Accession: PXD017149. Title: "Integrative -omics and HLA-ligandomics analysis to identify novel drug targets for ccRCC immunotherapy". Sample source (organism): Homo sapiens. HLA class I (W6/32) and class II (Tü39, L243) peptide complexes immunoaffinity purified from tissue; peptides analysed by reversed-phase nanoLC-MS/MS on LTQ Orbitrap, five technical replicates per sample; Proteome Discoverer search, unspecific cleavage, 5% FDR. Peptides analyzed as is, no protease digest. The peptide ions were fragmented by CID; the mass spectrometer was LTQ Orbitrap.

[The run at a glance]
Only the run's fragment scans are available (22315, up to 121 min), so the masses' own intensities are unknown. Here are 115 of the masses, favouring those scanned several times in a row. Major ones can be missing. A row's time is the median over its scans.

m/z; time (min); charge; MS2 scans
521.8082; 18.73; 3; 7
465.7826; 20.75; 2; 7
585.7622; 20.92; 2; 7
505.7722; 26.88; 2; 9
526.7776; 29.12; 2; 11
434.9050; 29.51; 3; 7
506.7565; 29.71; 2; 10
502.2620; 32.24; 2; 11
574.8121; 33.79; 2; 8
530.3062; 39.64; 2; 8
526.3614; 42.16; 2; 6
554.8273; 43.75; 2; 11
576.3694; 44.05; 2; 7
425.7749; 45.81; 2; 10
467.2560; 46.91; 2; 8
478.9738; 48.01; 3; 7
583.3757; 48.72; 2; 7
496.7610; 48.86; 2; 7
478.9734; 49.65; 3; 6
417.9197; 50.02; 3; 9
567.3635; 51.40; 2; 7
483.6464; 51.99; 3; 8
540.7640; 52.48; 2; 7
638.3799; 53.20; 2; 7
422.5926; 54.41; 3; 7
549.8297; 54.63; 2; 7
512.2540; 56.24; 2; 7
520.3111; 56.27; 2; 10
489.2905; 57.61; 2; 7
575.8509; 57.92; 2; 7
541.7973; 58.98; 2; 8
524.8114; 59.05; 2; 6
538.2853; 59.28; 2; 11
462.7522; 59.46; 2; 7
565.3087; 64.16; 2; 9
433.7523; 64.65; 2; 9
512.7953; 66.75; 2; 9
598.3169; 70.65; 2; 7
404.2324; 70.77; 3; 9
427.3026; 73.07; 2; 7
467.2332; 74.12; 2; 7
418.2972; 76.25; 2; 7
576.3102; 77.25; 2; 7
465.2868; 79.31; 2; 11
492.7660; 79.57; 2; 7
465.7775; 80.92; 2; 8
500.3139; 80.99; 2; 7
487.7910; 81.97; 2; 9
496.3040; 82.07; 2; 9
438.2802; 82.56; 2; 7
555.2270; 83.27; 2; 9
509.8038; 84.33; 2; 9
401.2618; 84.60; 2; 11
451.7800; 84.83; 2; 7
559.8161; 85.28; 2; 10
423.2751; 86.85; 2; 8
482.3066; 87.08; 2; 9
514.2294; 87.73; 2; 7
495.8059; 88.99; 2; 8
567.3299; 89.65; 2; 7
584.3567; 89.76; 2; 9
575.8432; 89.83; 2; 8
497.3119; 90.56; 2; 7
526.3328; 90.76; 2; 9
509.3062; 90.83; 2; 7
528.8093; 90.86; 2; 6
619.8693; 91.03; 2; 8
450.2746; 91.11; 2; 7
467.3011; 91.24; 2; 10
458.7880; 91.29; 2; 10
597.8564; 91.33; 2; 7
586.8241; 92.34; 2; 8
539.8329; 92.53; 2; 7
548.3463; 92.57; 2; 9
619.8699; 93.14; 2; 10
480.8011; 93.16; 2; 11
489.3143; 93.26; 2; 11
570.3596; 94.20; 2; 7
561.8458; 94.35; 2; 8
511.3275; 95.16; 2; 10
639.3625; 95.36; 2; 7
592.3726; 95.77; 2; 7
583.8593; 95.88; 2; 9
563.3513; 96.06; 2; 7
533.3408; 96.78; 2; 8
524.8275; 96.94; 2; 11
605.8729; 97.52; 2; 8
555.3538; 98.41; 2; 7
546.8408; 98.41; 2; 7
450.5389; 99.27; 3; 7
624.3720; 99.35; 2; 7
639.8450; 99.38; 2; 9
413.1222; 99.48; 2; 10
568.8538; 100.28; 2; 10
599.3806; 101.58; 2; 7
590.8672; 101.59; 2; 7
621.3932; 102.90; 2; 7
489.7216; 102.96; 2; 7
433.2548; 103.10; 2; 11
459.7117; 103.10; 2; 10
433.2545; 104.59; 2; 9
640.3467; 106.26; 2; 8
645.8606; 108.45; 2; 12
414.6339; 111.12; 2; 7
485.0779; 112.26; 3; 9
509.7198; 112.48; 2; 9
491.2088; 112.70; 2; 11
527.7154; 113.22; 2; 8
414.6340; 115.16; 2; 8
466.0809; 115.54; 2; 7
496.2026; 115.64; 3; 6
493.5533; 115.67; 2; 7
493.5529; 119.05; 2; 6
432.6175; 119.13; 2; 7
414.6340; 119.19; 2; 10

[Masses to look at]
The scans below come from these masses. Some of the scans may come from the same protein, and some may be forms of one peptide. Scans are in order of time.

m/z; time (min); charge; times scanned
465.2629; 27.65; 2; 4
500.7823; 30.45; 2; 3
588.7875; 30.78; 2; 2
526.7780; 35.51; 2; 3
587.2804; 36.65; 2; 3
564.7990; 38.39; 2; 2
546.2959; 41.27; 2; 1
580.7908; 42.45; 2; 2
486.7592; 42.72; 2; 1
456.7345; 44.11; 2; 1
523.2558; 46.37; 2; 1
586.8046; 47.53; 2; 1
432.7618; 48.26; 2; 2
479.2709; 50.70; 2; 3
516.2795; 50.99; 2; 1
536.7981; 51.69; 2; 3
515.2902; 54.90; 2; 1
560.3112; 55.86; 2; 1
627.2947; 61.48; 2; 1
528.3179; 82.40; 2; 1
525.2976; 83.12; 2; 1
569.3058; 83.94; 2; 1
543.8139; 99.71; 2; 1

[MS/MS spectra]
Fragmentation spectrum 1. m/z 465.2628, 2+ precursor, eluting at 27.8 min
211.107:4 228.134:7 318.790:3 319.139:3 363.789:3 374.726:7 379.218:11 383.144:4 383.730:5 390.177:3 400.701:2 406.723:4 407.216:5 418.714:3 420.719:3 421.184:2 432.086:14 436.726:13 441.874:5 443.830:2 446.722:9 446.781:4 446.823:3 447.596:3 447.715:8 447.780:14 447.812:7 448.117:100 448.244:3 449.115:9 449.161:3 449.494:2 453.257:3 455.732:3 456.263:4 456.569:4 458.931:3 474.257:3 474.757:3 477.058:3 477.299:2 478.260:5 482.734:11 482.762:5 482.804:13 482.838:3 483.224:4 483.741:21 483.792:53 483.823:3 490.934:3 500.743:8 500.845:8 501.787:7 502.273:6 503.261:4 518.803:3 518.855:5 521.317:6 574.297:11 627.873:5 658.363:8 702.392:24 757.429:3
Proposed peptide: VQKAIAHY, 0.90
From: Guanylate-binding protein 5 (GBP5, Q96PP8) (or a close relative)
What each peak is: {"211.11": "b2-NH3", "228.13": "b2", "319.14": "y2", "374.73": "b7++", "390.18": "y3", "407.22": "y7-NH3++", "503.26": "y4", "574.30": "y5", "702.39": "y6"}

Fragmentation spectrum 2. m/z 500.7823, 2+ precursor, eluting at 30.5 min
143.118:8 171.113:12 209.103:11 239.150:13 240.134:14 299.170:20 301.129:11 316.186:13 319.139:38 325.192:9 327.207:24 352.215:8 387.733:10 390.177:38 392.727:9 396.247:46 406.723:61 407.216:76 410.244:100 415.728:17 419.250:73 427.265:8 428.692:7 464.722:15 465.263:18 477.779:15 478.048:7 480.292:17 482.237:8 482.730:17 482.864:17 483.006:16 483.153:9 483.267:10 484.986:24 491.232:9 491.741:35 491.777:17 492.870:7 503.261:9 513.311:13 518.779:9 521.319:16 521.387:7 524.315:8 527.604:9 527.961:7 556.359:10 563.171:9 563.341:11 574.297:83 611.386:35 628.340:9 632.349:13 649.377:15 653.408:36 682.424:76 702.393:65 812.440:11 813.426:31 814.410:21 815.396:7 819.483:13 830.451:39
Relative to scan 1, this peptide measures about 71.04 Da heavier. Recurring here: scan 1's y2, y3, y4, y5 and y6. Shifted by that mass, divided by the ion's charge: that scan's b2 to 299.17 (b3 here), b7++ to 410.24 (b8++ here).
Proposed peptide: AVQKAIAHY, 0.99
From: Guanylate-binding protein 5 (GBP5, Q96PP8) (or a close relative)
What each peak is: {"143.12": "a2", "171.11": "b2", "209.10": "int AH", "299.17": "b3", "301.13": "y2-H2O", "319.14": "y2", "390.18": "y3", "407.22": "y7-NH3++", "410.24": "b8++", "415.73": "y7++", "427.27": "b4", "465.26": "y8++", "480.29": "b5-H2O", "491.78": "precursor-H2O++", "503.26": "y4", "574.30": "y5", "611.39": "b6", "682.42": "b7", "702.39": "y6", "813.43": "y7-NH3", "819.48": "b8", "830.45": "y7"}

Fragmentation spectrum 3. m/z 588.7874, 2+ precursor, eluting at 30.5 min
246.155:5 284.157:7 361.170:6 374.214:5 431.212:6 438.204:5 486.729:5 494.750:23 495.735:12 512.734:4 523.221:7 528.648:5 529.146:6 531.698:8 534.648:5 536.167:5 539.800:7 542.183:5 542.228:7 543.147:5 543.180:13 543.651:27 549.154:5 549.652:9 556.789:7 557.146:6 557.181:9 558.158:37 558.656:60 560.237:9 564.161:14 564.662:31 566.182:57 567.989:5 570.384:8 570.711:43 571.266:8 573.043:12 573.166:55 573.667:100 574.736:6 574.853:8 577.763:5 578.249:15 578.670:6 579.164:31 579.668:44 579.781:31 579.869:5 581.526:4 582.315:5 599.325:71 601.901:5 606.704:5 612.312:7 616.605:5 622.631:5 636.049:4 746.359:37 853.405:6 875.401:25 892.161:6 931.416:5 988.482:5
Proposed peptide: STIEM[+15.9949]PQQAR, 0.99
From: Phospholamban (PLN, P26678)
What each peak is: {"246.16": "y2", "284.16": "b3-H2O", "374.21": "y3", "431.21": "b4", "438.20": "y7++", "494.75": "y8++", "556.79": "precursor-CH4SO++", "560.24": "b5-H2O", "578.25": "b5", "579.78": "precursor-H2O++", "599.33": "y5", "746.36": "y6", "875.40": "y7", "931.42": "b8", "988.48": "y8"}

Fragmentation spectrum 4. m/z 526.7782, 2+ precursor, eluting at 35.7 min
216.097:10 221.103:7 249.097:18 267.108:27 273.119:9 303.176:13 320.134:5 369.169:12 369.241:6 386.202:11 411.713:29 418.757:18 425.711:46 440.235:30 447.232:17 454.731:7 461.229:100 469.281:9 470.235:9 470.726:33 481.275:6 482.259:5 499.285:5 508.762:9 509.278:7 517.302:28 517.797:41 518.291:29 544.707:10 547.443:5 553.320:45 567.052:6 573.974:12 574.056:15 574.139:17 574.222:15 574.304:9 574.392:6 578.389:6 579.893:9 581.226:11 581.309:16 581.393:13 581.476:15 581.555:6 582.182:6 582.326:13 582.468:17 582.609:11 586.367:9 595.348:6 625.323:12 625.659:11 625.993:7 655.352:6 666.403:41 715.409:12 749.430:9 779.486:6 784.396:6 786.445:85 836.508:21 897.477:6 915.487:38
Proposed peptide: HEAERNIAL, 0.99
From: RANBP2-like and GRIP domain-containing protein 1 (RGPD1, P0DJD0) (or a close relative)
What each peak is: {"249.10": "b2-H2O", "267.11": "b2", "320.13": "b3-H2O", "369.17": "b6++", "425.71": "b7++", "461.23": "b8++", "586.37": "y5", "715.41": "y6", "786.45": "y7", "897.48": "y8-H2O", "915.49": "y8"}

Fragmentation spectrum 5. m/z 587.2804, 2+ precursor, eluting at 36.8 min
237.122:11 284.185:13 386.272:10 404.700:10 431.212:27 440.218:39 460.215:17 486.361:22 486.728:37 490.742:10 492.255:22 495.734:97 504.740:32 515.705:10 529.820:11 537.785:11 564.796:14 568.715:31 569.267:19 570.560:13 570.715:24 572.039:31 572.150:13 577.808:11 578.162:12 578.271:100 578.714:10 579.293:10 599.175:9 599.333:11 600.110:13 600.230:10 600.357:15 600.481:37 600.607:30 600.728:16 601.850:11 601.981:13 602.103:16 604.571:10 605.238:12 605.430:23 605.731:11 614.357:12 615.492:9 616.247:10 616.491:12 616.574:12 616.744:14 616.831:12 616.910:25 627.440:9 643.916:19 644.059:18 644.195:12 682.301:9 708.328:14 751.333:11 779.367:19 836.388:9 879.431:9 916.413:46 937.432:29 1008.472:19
Proposed peptide: [+42.0106]-SKPHSEAGTAF, 0.85; alternatively SK[+42.0106]PHSEAGTAF, 0.10
These differ only in where the modification sits.
From: Pyruvate kinase PKM (PKM, P14618)
What each peak is, assuming the first: {"237.12": "y2", "460.22": "b9-H2O++", "492.26": "b4", "495.73": "b10-H2O++", "504.74": "b10++", "578.27": "precursor-H2O++", "682.30": "y7", "708.33": "b6", "779.37": "b7", "836.39": "b8", "916.41": "y9", "937.43": "b9", "1008.47": "b10"}

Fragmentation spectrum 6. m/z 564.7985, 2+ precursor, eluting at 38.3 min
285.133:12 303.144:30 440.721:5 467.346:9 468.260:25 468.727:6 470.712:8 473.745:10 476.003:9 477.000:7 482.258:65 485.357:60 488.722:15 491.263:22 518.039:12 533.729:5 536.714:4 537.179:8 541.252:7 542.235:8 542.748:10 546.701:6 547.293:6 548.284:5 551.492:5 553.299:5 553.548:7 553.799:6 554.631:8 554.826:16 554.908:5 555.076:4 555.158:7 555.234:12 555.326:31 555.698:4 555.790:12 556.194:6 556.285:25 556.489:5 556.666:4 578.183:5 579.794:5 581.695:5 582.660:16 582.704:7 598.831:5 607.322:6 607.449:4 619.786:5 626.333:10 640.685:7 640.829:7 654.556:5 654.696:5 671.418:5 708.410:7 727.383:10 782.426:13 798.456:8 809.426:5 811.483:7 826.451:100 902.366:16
Proposed peptide: NQRVQTVHF, 0.98
From: BTB/POZ domain-containing protein KCTD21 (KCTD21, Q4G0X4)
What each peak is: {"285.13": "y2-H2O", "303.14": "y2", "473.75": "b8-NH3++", "482.26": "b8++", "555.79": "precursor-H2O++", "556.29": "precursor-NH3++", "626.33": "b5", "727.38": "b6", "798.46": "a7", "809.43": "b7-NH3", "826.45": "b7"}

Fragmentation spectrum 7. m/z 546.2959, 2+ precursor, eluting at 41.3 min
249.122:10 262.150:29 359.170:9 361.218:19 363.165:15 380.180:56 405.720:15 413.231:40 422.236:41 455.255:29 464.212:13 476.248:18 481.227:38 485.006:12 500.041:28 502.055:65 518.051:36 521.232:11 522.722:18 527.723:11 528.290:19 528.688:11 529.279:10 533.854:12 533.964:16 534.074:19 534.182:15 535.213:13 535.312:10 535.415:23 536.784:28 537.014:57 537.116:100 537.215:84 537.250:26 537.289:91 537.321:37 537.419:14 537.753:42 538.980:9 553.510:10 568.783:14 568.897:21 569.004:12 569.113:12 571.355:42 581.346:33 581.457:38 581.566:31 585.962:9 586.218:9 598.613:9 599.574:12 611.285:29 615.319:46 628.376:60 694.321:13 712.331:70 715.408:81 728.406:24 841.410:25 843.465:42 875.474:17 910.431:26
Proposed peptide: FTQSGPIVSR, 0.99
From: Polypeptide N-acetylgalactosaminyltransferase 9 (GALNT9, Q9HCQ5)
What each peak is: {"249.12": "b2", "262.15": "y2", "359.17": "b3-H2O", "361.22": "y3", "413.23": "y8-H2O++", "422.24": "y8++", "464.21": "b4", "521.23": "b5", "537.29": "precursor-H2O++", "571.36": "y5", "628.38": "y6", "715.41": "y7", "843.47": "y8"}

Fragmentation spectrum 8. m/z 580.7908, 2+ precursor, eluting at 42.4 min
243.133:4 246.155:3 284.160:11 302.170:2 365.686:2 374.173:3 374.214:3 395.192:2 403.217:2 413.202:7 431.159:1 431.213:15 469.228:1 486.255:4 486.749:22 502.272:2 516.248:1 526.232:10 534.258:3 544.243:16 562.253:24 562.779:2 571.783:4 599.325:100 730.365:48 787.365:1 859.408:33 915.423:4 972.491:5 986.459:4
Compared with scan 3, the neutral mass is about 15.99 Da lighter. Shared peaks include scan 3's b4, y2, y3 and y5. Moved by the same mass: scan 3's b5 to 562.25, b8 to 915.42, y6 to 730.37, y7 to 859.41, y8 to 972.49.
Proposed peptide: STIEMPQQAR, 0.99
From: Phospholamban (PLN, P26678)
What each peak is: {"243.13": "int IE", "246.16": "y2", "284.16": "b3-H2O", "302.17": "b3", "365.69": "y6++", "374.17": "int IEM", "374.21": "y3", "403.22": "a4", "413.20": "b4-H2O", "431.21": "b4", "486.75": "y8++", "502.27": "y4", "534.26": "a5", "544.24": "b5-H2O", "562.25": "b5", "571.78": "precursor-H2O++", "599.33": "y5", "730.37": "y6", "787.37": "b7", "859.41": "y7", "915.42": "b8", "972.49": "y8", "986.46": "b9"}

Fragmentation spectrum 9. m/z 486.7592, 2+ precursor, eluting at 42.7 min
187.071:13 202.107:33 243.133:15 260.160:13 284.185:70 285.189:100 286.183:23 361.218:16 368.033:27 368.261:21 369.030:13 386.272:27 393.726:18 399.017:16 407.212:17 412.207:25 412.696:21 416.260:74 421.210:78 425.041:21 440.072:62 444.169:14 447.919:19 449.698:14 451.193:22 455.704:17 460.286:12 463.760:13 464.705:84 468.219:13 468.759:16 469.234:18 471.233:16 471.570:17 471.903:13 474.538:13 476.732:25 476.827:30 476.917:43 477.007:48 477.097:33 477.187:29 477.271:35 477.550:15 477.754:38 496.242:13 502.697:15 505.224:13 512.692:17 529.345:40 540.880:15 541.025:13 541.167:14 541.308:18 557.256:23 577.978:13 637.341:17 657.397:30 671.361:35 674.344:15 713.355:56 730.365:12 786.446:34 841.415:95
Proposed peptide: GEEQIRGAL, 0.99
From: Vinculin (VCL, P18206)
What each peak is: {"187.07": "b2", "260.16": "y3", "393.73": "y7++", "412.21": "b8-H2O++", "412.70": "b8-NH3++", "416.26": "y4", "421.21": "b8++", "444.17": "b4", "477.75": "precursor-H2O++", "529.35": "y5", "557.26": "b5", "657.40": "y6", "713.36": "b6", "786.45": "y7", "841.42": "b8"}

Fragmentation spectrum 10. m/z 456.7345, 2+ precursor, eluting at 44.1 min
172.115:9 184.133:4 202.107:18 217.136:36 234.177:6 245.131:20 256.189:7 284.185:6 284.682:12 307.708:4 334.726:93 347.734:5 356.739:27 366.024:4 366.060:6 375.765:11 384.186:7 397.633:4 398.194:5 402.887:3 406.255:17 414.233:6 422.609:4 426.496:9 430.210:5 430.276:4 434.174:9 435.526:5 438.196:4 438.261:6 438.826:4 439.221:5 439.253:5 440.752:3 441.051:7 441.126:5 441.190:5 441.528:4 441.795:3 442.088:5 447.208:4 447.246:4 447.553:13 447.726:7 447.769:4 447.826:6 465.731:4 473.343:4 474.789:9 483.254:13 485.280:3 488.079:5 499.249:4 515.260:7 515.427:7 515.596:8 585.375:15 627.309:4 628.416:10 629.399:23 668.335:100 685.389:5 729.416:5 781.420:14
Proposed peptide: MLGQVHEV, 0.99
From: Collagen alpha-1(XVIII) chain (COL18A1, P39060)
What each peak is: {"217.14": "a2", "245.13": "b2", "384.19": "y3", "398.19": "b7++", "430.21": "b4", "447.73": "precursor-H2O++", "483.25": "y4", "668.34": "y6", "781.42": "y7"}

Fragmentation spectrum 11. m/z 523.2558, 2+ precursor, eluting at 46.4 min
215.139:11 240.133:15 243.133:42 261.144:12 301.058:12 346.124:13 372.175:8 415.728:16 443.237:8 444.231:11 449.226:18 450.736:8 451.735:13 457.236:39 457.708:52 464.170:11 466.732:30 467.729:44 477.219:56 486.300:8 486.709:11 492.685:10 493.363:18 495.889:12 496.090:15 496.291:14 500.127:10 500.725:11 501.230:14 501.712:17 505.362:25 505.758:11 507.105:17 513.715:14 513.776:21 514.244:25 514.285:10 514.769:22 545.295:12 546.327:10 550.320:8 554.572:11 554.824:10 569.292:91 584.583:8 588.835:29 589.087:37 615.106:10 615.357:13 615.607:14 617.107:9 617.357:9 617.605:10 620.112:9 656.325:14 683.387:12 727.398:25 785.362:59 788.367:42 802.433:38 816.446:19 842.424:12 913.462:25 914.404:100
Proposed peptide: KEPDVSEEL, 0.99
From: Protein mono-ADP-ribosyltransferase PARP14 (PARP14, Q460N5)
What each peak is: {"240.13": "b2-H2O", "243.13": "y2-H2O", "261.14": "y2", "346.12": "int SEE", "372.18": "y3-H2O", "457.71": "b8++", "477.22": "y4", "569.29": "b5", "656.33": "b6", "785.36": "b7", "788.37": "y7", "914.40": "b8"}
Probably co-isolated: IEEKGAVDAL, 2+, precursor 522.78. Ions: y6 545.30, b7 727.40, y8 802.43, b8 842.42, b9 913.46

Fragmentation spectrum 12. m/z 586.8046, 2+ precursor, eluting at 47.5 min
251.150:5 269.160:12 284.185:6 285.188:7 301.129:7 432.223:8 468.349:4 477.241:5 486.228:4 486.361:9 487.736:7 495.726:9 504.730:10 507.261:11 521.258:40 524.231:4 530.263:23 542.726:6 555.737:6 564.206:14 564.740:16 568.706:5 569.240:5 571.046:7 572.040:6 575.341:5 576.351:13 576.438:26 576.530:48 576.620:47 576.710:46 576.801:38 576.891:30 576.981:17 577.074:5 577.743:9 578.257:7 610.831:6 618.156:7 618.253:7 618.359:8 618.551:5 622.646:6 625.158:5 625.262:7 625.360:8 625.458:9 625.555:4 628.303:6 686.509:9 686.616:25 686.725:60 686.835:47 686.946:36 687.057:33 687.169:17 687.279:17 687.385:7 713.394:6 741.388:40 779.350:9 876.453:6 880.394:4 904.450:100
Proposed peptide: REAEAAIYHL, 0.75; alternatively other, 0.25
From: Pyruvate kinase PKM (PKM, P14618), if the peptide is right
What each peak is: {"251.15": "y2-H2O", "269.16": "y2", "432.22": "y3", "486.23": "b4", "521.26": "b9++", "628.30": "b6", "687.39": "y6", "713.39": "a7", "741.39": "b7", "876.45": "a8", "904.45": "b8"}

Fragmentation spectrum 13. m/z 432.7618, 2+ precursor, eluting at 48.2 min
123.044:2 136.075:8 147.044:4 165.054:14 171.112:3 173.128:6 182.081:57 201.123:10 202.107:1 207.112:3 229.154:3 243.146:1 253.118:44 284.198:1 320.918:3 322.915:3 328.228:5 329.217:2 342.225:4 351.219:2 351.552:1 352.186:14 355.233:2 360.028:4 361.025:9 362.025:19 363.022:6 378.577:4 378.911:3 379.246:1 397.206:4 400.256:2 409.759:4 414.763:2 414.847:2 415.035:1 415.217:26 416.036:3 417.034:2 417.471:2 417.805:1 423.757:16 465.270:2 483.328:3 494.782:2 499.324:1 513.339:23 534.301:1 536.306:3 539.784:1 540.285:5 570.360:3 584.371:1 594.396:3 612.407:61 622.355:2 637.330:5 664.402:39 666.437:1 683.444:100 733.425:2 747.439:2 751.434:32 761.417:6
Proposed peptide: ISKALVAY, 0.99
From: Small ribosomal subunit protein uS9 (RPS16, P62249)
What each peak is: {"136.08": "Imm-Y", "171.11": "int VA", "173.13": "a2", "182.08": "y1", "201.12": "b2", "253.12": "y2", "284.20": "int ALV", "329.22": "b3", "342.23": "b7++", "352.19": "y3", "355.23": "int ALVA", "400.26": "b4", "423.76": "precursor-H2O++", "465.27": "y4", "513.34": "b5", "536.31": "y5", "594.40": "b6-H2O", "612.41": "b6", "664.40": "y6", "683.44": "b7", "733.43": "y7-H2O", "751.43": "y7"}

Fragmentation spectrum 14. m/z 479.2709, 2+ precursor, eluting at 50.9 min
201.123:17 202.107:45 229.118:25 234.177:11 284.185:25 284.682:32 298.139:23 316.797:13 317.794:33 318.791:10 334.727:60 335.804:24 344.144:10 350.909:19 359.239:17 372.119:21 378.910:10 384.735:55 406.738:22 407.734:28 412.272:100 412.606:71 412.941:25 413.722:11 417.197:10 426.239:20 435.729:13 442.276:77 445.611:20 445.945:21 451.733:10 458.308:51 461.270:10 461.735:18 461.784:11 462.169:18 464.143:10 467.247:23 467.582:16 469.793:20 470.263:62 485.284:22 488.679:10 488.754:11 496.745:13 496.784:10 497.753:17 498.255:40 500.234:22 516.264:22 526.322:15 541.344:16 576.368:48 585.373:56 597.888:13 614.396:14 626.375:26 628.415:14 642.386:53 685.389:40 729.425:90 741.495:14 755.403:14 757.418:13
Proposed peptide: VEDGVVRAL, 0.99
From: Dihydropyrimidinase (DPYS, Q14117)
What each peak is: {"201.12": "a2", "229.12": "b2", "344.14": "b3", "359.24": "y3", "413.72": "b8++", "458.31": "y4", "470.26": "precursor-H2O++", "500.23": "b5", "614.40": "y6", "729.43": "y7", "755.40": "b7"}
Probably co-isolated: DSITVPVAR, 2+, precursor 479.27. Ions: b4 417.20, y4 442.28, b5 516.26, y5 541.34

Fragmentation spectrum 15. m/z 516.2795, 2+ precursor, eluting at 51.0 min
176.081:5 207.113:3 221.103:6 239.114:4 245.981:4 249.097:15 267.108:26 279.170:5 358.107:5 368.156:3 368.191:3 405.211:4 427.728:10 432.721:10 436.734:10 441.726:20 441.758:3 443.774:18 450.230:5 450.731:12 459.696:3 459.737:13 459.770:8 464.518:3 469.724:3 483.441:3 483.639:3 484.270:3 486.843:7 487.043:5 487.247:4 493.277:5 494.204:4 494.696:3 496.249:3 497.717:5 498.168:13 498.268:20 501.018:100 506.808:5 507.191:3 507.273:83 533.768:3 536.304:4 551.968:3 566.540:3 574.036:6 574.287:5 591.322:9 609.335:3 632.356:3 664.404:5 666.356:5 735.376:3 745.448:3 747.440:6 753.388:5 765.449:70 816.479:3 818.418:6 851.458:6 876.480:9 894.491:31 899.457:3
Proposed peptide: HETKIGSFL, 0.99
From: Centrosomal protein 43 (CEP43, O95684)
What each peak is: {"239.11": "a2", "249.10": "b2-H2O", "267.11": "b2", "279.17": "y2", "368.16": "b3", "368.19": "b7-H2O++", "405.21": "y4-H2O", "441.73": "b8-H2O++", "450.73": "b8++", "496.25": "b4", "507.27": "precursor-H2O++", "536.30": "y5", "591.32": "b5-H2O", "609.34": "b5", "664.40": "y6", "666.36": "b6", "735.38": "b7-H2O", "747.44": "y7-H2O", "753.39": "b7", "765.45": "y7", "876.48": "y8-H2O", "894.49": "y8"}

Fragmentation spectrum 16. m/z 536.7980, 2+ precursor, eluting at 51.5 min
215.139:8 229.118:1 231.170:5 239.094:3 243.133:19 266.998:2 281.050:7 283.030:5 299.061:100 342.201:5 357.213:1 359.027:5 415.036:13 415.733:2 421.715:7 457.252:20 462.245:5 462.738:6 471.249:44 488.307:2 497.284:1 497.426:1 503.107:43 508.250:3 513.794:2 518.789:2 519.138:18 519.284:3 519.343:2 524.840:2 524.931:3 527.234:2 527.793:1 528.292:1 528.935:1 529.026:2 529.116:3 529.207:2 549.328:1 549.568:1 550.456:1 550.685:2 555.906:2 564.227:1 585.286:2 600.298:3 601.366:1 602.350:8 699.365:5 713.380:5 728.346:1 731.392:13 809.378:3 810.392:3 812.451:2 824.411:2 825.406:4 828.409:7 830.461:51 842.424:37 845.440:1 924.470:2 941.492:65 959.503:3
Proposed peptide: IEVENKEVL, 0.99
From: Protein mono-ADP-ribosyltransferase PARP14 (PARP14, Q460N5)
What each peak is: {"215.14": "a2", "229.12": "int EV", "231.17": "y2", "243.13": "b2", "342.20": "b3", "357.21": "int KEV", "415.73": "y7++", "421.72": "b7++", "462.25": "b8-H2O++", "462.74": "b8-NH3++", "471.25": "b4", "488.31": "y4", "527.79": "precursor-H2O++", "528.29": "precursor-H2O++ isotope", "585.29": "b5", "602.35": "y5", "713.38": "b6", "731.39": "y6", "812.45": "y7-H2O", "824.41": "b7-H2O", "830.46": "y7", "842.42": "b7", "924.47": "b8-NH3", "941.49": "b8", "959.50": "y8"}

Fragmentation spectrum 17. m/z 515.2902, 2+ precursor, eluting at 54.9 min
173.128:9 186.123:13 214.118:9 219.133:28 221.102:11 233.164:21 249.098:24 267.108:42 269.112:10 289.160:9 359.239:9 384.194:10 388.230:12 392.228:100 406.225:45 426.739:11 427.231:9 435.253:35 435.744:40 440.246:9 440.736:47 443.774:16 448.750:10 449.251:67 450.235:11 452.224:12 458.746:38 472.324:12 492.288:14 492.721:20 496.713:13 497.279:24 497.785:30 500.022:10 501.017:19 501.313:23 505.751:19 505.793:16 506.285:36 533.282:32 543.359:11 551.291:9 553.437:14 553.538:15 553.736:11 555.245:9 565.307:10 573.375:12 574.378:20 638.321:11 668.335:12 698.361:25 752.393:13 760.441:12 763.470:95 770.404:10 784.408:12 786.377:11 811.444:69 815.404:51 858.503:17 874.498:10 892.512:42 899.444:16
Proposed peptide: HEGKVFISL, 0.99
From: Serine incorporator 2 (SERINC2, Q96SA4)
What each peak is: {"219.13": "y2", "249.10": "b2-H2O", "267.11": "b2", "406.23": "b7++", "440.74": "b8-H2O++", "452.22": "b4", "506.29": "precursor-H2O++", "533.28": "b5-H2O", "551.29": "b5", "698.36": "b6", "763.47": "y7", "811.44": "b7", "874.50": "y8-H2O", "892.51": "y8"}

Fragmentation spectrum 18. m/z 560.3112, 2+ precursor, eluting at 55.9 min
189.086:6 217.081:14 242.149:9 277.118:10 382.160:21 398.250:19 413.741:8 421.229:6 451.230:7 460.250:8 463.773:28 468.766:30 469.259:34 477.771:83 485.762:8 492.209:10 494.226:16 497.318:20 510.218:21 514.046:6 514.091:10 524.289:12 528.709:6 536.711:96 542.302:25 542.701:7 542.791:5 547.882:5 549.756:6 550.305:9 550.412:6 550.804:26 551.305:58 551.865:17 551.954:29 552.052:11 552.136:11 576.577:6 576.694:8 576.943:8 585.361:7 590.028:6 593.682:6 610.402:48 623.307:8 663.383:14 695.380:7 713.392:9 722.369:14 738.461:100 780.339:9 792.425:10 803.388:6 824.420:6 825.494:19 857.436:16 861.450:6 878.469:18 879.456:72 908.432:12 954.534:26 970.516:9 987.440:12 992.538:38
Proposed peptide: LQRVLQSEF, 0.99
From: Protein lin-7 homolog C (LIN7C, Q9NUP9)
What each peak is: {"189.09": "int SE-CO", "217.08": "int SE", "242.15": "b2", "277.12": "y2-H2O", "382.16": "y3", "398.25": "b3", "468.77": "b8-H2O++", "469.26": "b8-NH3++", "477.77": "b8++", "492.21": "y4-H2O", "497.32": "b4", "510.22": "y4", "551.31": "precursor-H2O++", "610.40": "b5", "623.31": "y5", "722.37": "y6", "738.46": "b6", "825.49": "b7", "861.45": "y7-NH3", "878.47": "y7", "954.53": "b8"}

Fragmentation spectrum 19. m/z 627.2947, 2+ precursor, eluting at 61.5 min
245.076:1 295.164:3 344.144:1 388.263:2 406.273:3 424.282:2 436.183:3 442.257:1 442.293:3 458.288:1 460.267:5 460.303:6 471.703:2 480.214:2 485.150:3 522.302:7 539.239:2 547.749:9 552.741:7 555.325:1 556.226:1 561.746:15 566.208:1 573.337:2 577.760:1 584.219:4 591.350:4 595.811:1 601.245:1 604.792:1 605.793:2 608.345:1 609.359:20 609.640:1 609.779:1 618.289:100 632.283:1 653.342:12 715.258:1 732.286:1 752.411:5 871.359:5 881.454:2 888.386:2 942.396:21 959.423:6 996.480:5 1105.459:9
Proposed peptide: QEDEVMRAYL, 0.99
From: Actin-related protein 2/3 complex subunit 3 (ARPC3, O15145)
What each peak is: {"245.08": "int ED", "295.16": "y2", "344.14": "int DEV", "436.18": "b7-NH3++", "471.70": "b8-NH3++", "480.21": "b8++", "485.15": "b4-NH3", "522.30": "y4", "552.74": "b9-H2O++", "561.75": "b9++", "584.22": "b5-NH3", "601.25": "b5", "618.29": "precursor-H2O++", "653.34": "y5", "715.26": "b6-NH3", "732.29": "b6", "752.41": "y6", "871.36": "b7-NH3", "881.45": "y7", "888.39": "b7", "942.40": "b8-NH3", "959.42": "b8", "996.48": "y8", "1105.46": "b9-NH3"}

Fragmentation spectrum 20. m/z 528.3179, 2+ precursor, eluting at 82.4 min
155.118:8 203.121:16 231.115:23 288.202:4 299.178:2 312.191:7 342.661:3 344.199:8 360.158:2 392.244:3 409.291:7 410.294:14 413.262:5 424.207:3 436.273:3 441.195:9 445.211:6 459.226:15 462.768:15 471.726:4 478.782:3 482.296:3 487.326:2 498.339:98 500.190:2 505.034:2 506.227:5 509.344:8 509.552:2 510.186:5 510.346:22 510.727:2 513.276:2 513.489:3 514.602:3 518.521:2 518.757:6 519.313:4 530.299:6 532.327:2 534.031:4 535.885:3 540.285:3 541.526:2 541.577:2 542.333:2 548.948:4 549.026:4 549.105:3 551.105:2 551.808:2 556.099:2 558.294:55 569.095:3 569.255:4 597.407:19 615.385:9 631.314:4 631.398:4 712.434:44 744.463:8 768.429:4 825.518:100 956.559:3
Proposed peptide: VMLDVPIRL, 0.99
From: Ras GTPase-activating protein nGAP (RASAL2, Q9UJF2)
What each peak is: {"203.12": "a2", "231.12": "b2", "288.20": "y2", "344.20": "b3", "360.16": "int MLD", "413.26": "y7++", "459.23": "b4", "462.77": "b8++", "478.78": "y8++", "498.34": "y4", "519.31": "precursor-H2O++", "530.30": "a5", "540.29": "b5-H2O", "558.29": "b5", "597.41": "y5", "712.43": "y6", "768.43": "b7", "825.52": "y7", "956.56": "y8"}

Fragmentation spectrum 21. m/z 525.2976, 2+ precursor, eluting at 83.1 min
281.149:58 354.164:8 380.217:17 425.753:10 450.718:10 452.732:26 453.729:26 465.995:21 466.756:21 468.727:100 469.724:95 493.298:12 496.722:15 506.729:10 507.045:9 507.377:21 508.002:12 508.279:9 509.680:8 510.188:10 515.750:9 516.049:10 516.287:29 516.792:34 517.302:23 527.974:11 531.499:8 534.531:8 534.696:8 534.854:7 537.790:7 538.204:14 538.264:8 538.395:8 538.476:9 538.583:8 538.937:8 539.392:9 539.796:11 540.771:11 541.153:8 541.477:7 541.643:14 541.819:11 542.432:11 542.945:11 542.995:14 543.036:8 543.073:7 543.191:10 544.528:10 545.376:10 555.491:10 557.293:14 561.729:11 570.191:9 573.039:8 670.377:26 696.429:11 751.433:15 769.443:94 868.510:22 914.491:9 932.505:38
Proposed peptide: SVIEQIVYV, 0.80; alternatively other, 0.20
What each peak is: {"281.15": "y2", "380.22": "y3", "493.30": "y4", "516.29": "precursor-H2O++", "516.79": "precursor-H2O++ isotope", "557.29": "b5", "670.38": "b6", "751.43": "b7-H2O", "769.44": "b7", "914.49": "b8-H2O", "932.51": "b8"}

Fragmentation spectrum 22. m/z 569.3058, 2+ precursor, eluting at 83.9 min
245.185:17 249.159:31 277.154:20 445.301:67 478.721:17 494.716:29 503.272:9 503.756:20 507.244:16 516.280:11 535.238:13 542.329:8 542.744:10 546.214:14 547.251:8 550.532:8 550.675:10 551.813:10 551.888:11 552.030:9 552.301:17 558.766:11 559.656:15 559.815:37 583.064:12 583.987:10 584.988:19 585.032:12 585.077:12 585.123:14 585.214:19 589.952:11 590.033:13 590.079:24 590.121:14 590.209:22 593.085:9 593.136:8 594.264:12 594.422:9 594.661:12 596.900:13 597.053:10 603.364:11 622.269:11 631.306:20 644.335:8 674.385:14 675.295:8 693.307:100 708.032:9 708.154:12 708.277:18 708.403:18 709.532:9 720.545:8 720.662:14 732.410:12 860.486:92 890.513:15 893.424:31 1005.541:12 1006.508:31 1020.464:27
Proposed peptide: YELEGTTVLL, 0.99
From: Protein mono-ADP-ribosyltransferase PARP14 (PARP14, Q460N5)
What each peak is: {"245.19": "y2", "445.30": "y4", "507.24": "a4", "535.24": "b4", "603.36": "y6", "675.30": "b6-H2O", "693.31": "b6", "732.41": "y7", "893.42": "b8", "1006.51": "b9"}

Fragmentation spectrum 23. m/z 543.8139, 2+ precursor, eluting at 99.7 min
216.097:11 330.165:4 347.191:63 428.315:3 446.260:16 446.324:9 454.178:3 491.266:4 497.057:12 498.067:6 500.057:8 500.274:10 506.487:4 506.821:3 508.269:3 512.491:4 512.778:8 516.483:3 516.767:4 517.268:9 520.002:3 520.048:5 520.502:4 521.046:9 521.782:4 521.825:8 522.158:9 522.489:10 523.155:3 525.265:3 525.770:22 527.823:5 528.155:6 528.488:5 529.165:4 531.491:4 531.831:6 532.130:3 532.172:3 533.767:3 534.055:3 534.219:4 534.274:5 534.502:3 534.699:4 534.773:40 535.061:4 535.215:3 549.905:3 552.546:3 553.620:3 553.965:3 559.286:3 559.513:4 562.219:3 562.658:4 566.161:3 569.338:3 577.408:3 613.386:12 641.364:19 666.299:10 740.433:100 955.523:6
Proposed peptide: LLWEVVSQL, 0.55; alternatively other, 0.45
From: Ras GTPase-activating protein nGAP (RASAL2, Q9UJF2), if the peptide is right
What each peak is: {"330.17": "y3-NH3", "347.19": "y3", "446.26": "y4", "641.36": "b5", "740.43": "b6", "955.52": "b8"}

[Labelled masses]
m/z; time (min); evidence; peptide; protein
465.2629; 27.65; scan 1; VQKAIAHY; GBP5 (or a close relative)
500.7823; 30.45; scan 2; AVQKAIAHY; GBP5 (or a close relative)
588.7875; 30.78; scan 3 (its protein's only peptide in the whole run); STIEM[+15.9949]PQQAR; PLN (rests on one peptide)
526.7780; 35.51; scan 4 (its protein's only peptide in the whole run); HEAERNIAL; RGPD1 (or a close relative) (rests on one peptide)
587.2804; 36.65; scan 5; [+42.0106]-SKPHSEAGTAF (site uncertain); PKM
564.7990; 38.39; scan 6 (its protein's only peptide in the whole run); NQRVQTVHF; KCTD21 (rests on one peptide)
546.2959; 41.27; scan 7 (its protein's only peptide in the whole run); FTQSGPIVSR; GALNT9 (rests on one peptide)
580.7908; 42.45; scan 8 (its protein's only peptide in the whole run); STIEMPQQAR; PLN (rests on one peptide)
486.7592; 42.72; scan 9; GEEQIRGAL; VCL
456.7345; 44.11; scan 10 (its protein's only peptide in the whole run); MLGQVHEV; COL18A1 (rests on one peptide)
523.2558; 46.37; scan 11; KEPDVSEEL; PARP14
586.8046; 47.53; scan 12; REAEAAIYHL (uncertain); PKM, if the peptide is right
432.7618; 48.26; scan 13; ISKALVAY; RPS16
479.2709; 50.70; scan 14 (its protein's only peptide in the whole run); VEDGVVRAL; DPYS (rests on one peptide)
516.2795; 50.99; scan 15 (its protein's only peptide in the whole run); HETKIGSFL; CEP43 (rests on one peptide)
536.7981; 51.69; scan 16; IEVENKEVL; PARP14
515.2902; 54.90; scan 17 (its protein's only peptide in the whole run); HEGKVFISL; SERINC2 (rests on one peptide)
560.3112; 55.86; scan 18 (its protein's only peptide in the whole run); LQRVLQSEF; LIN7C (rests on one peptide)
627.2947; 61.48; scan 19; QEDEVMRAYL; ARPC3
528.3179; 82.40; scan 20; VMLDVPIRL; RASAL2
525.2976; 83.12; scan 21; SVIEQIVYV (uncertain); -
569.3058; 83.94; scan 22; YELEGTTVLL; PARP14
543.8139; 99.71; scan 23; LLWEVVSQL (uncertain); RASAL2, if the peptide is right

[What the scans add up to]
- Scans 1 and 2: 2 peptides of Guanylate-binding protein 5 (GBP5, Q96PP8). These scans cover residues 325-333 of its 586 residues. Each could also come from a close relative.
- Scans 11, 16 and 22: 3 peptides of Protein mono-ADP-ribosyltransferase PARP14 (PARP14, Q460N5). These scans cover residues 116-124, 568-577 and 601-609 of its 1801 residues.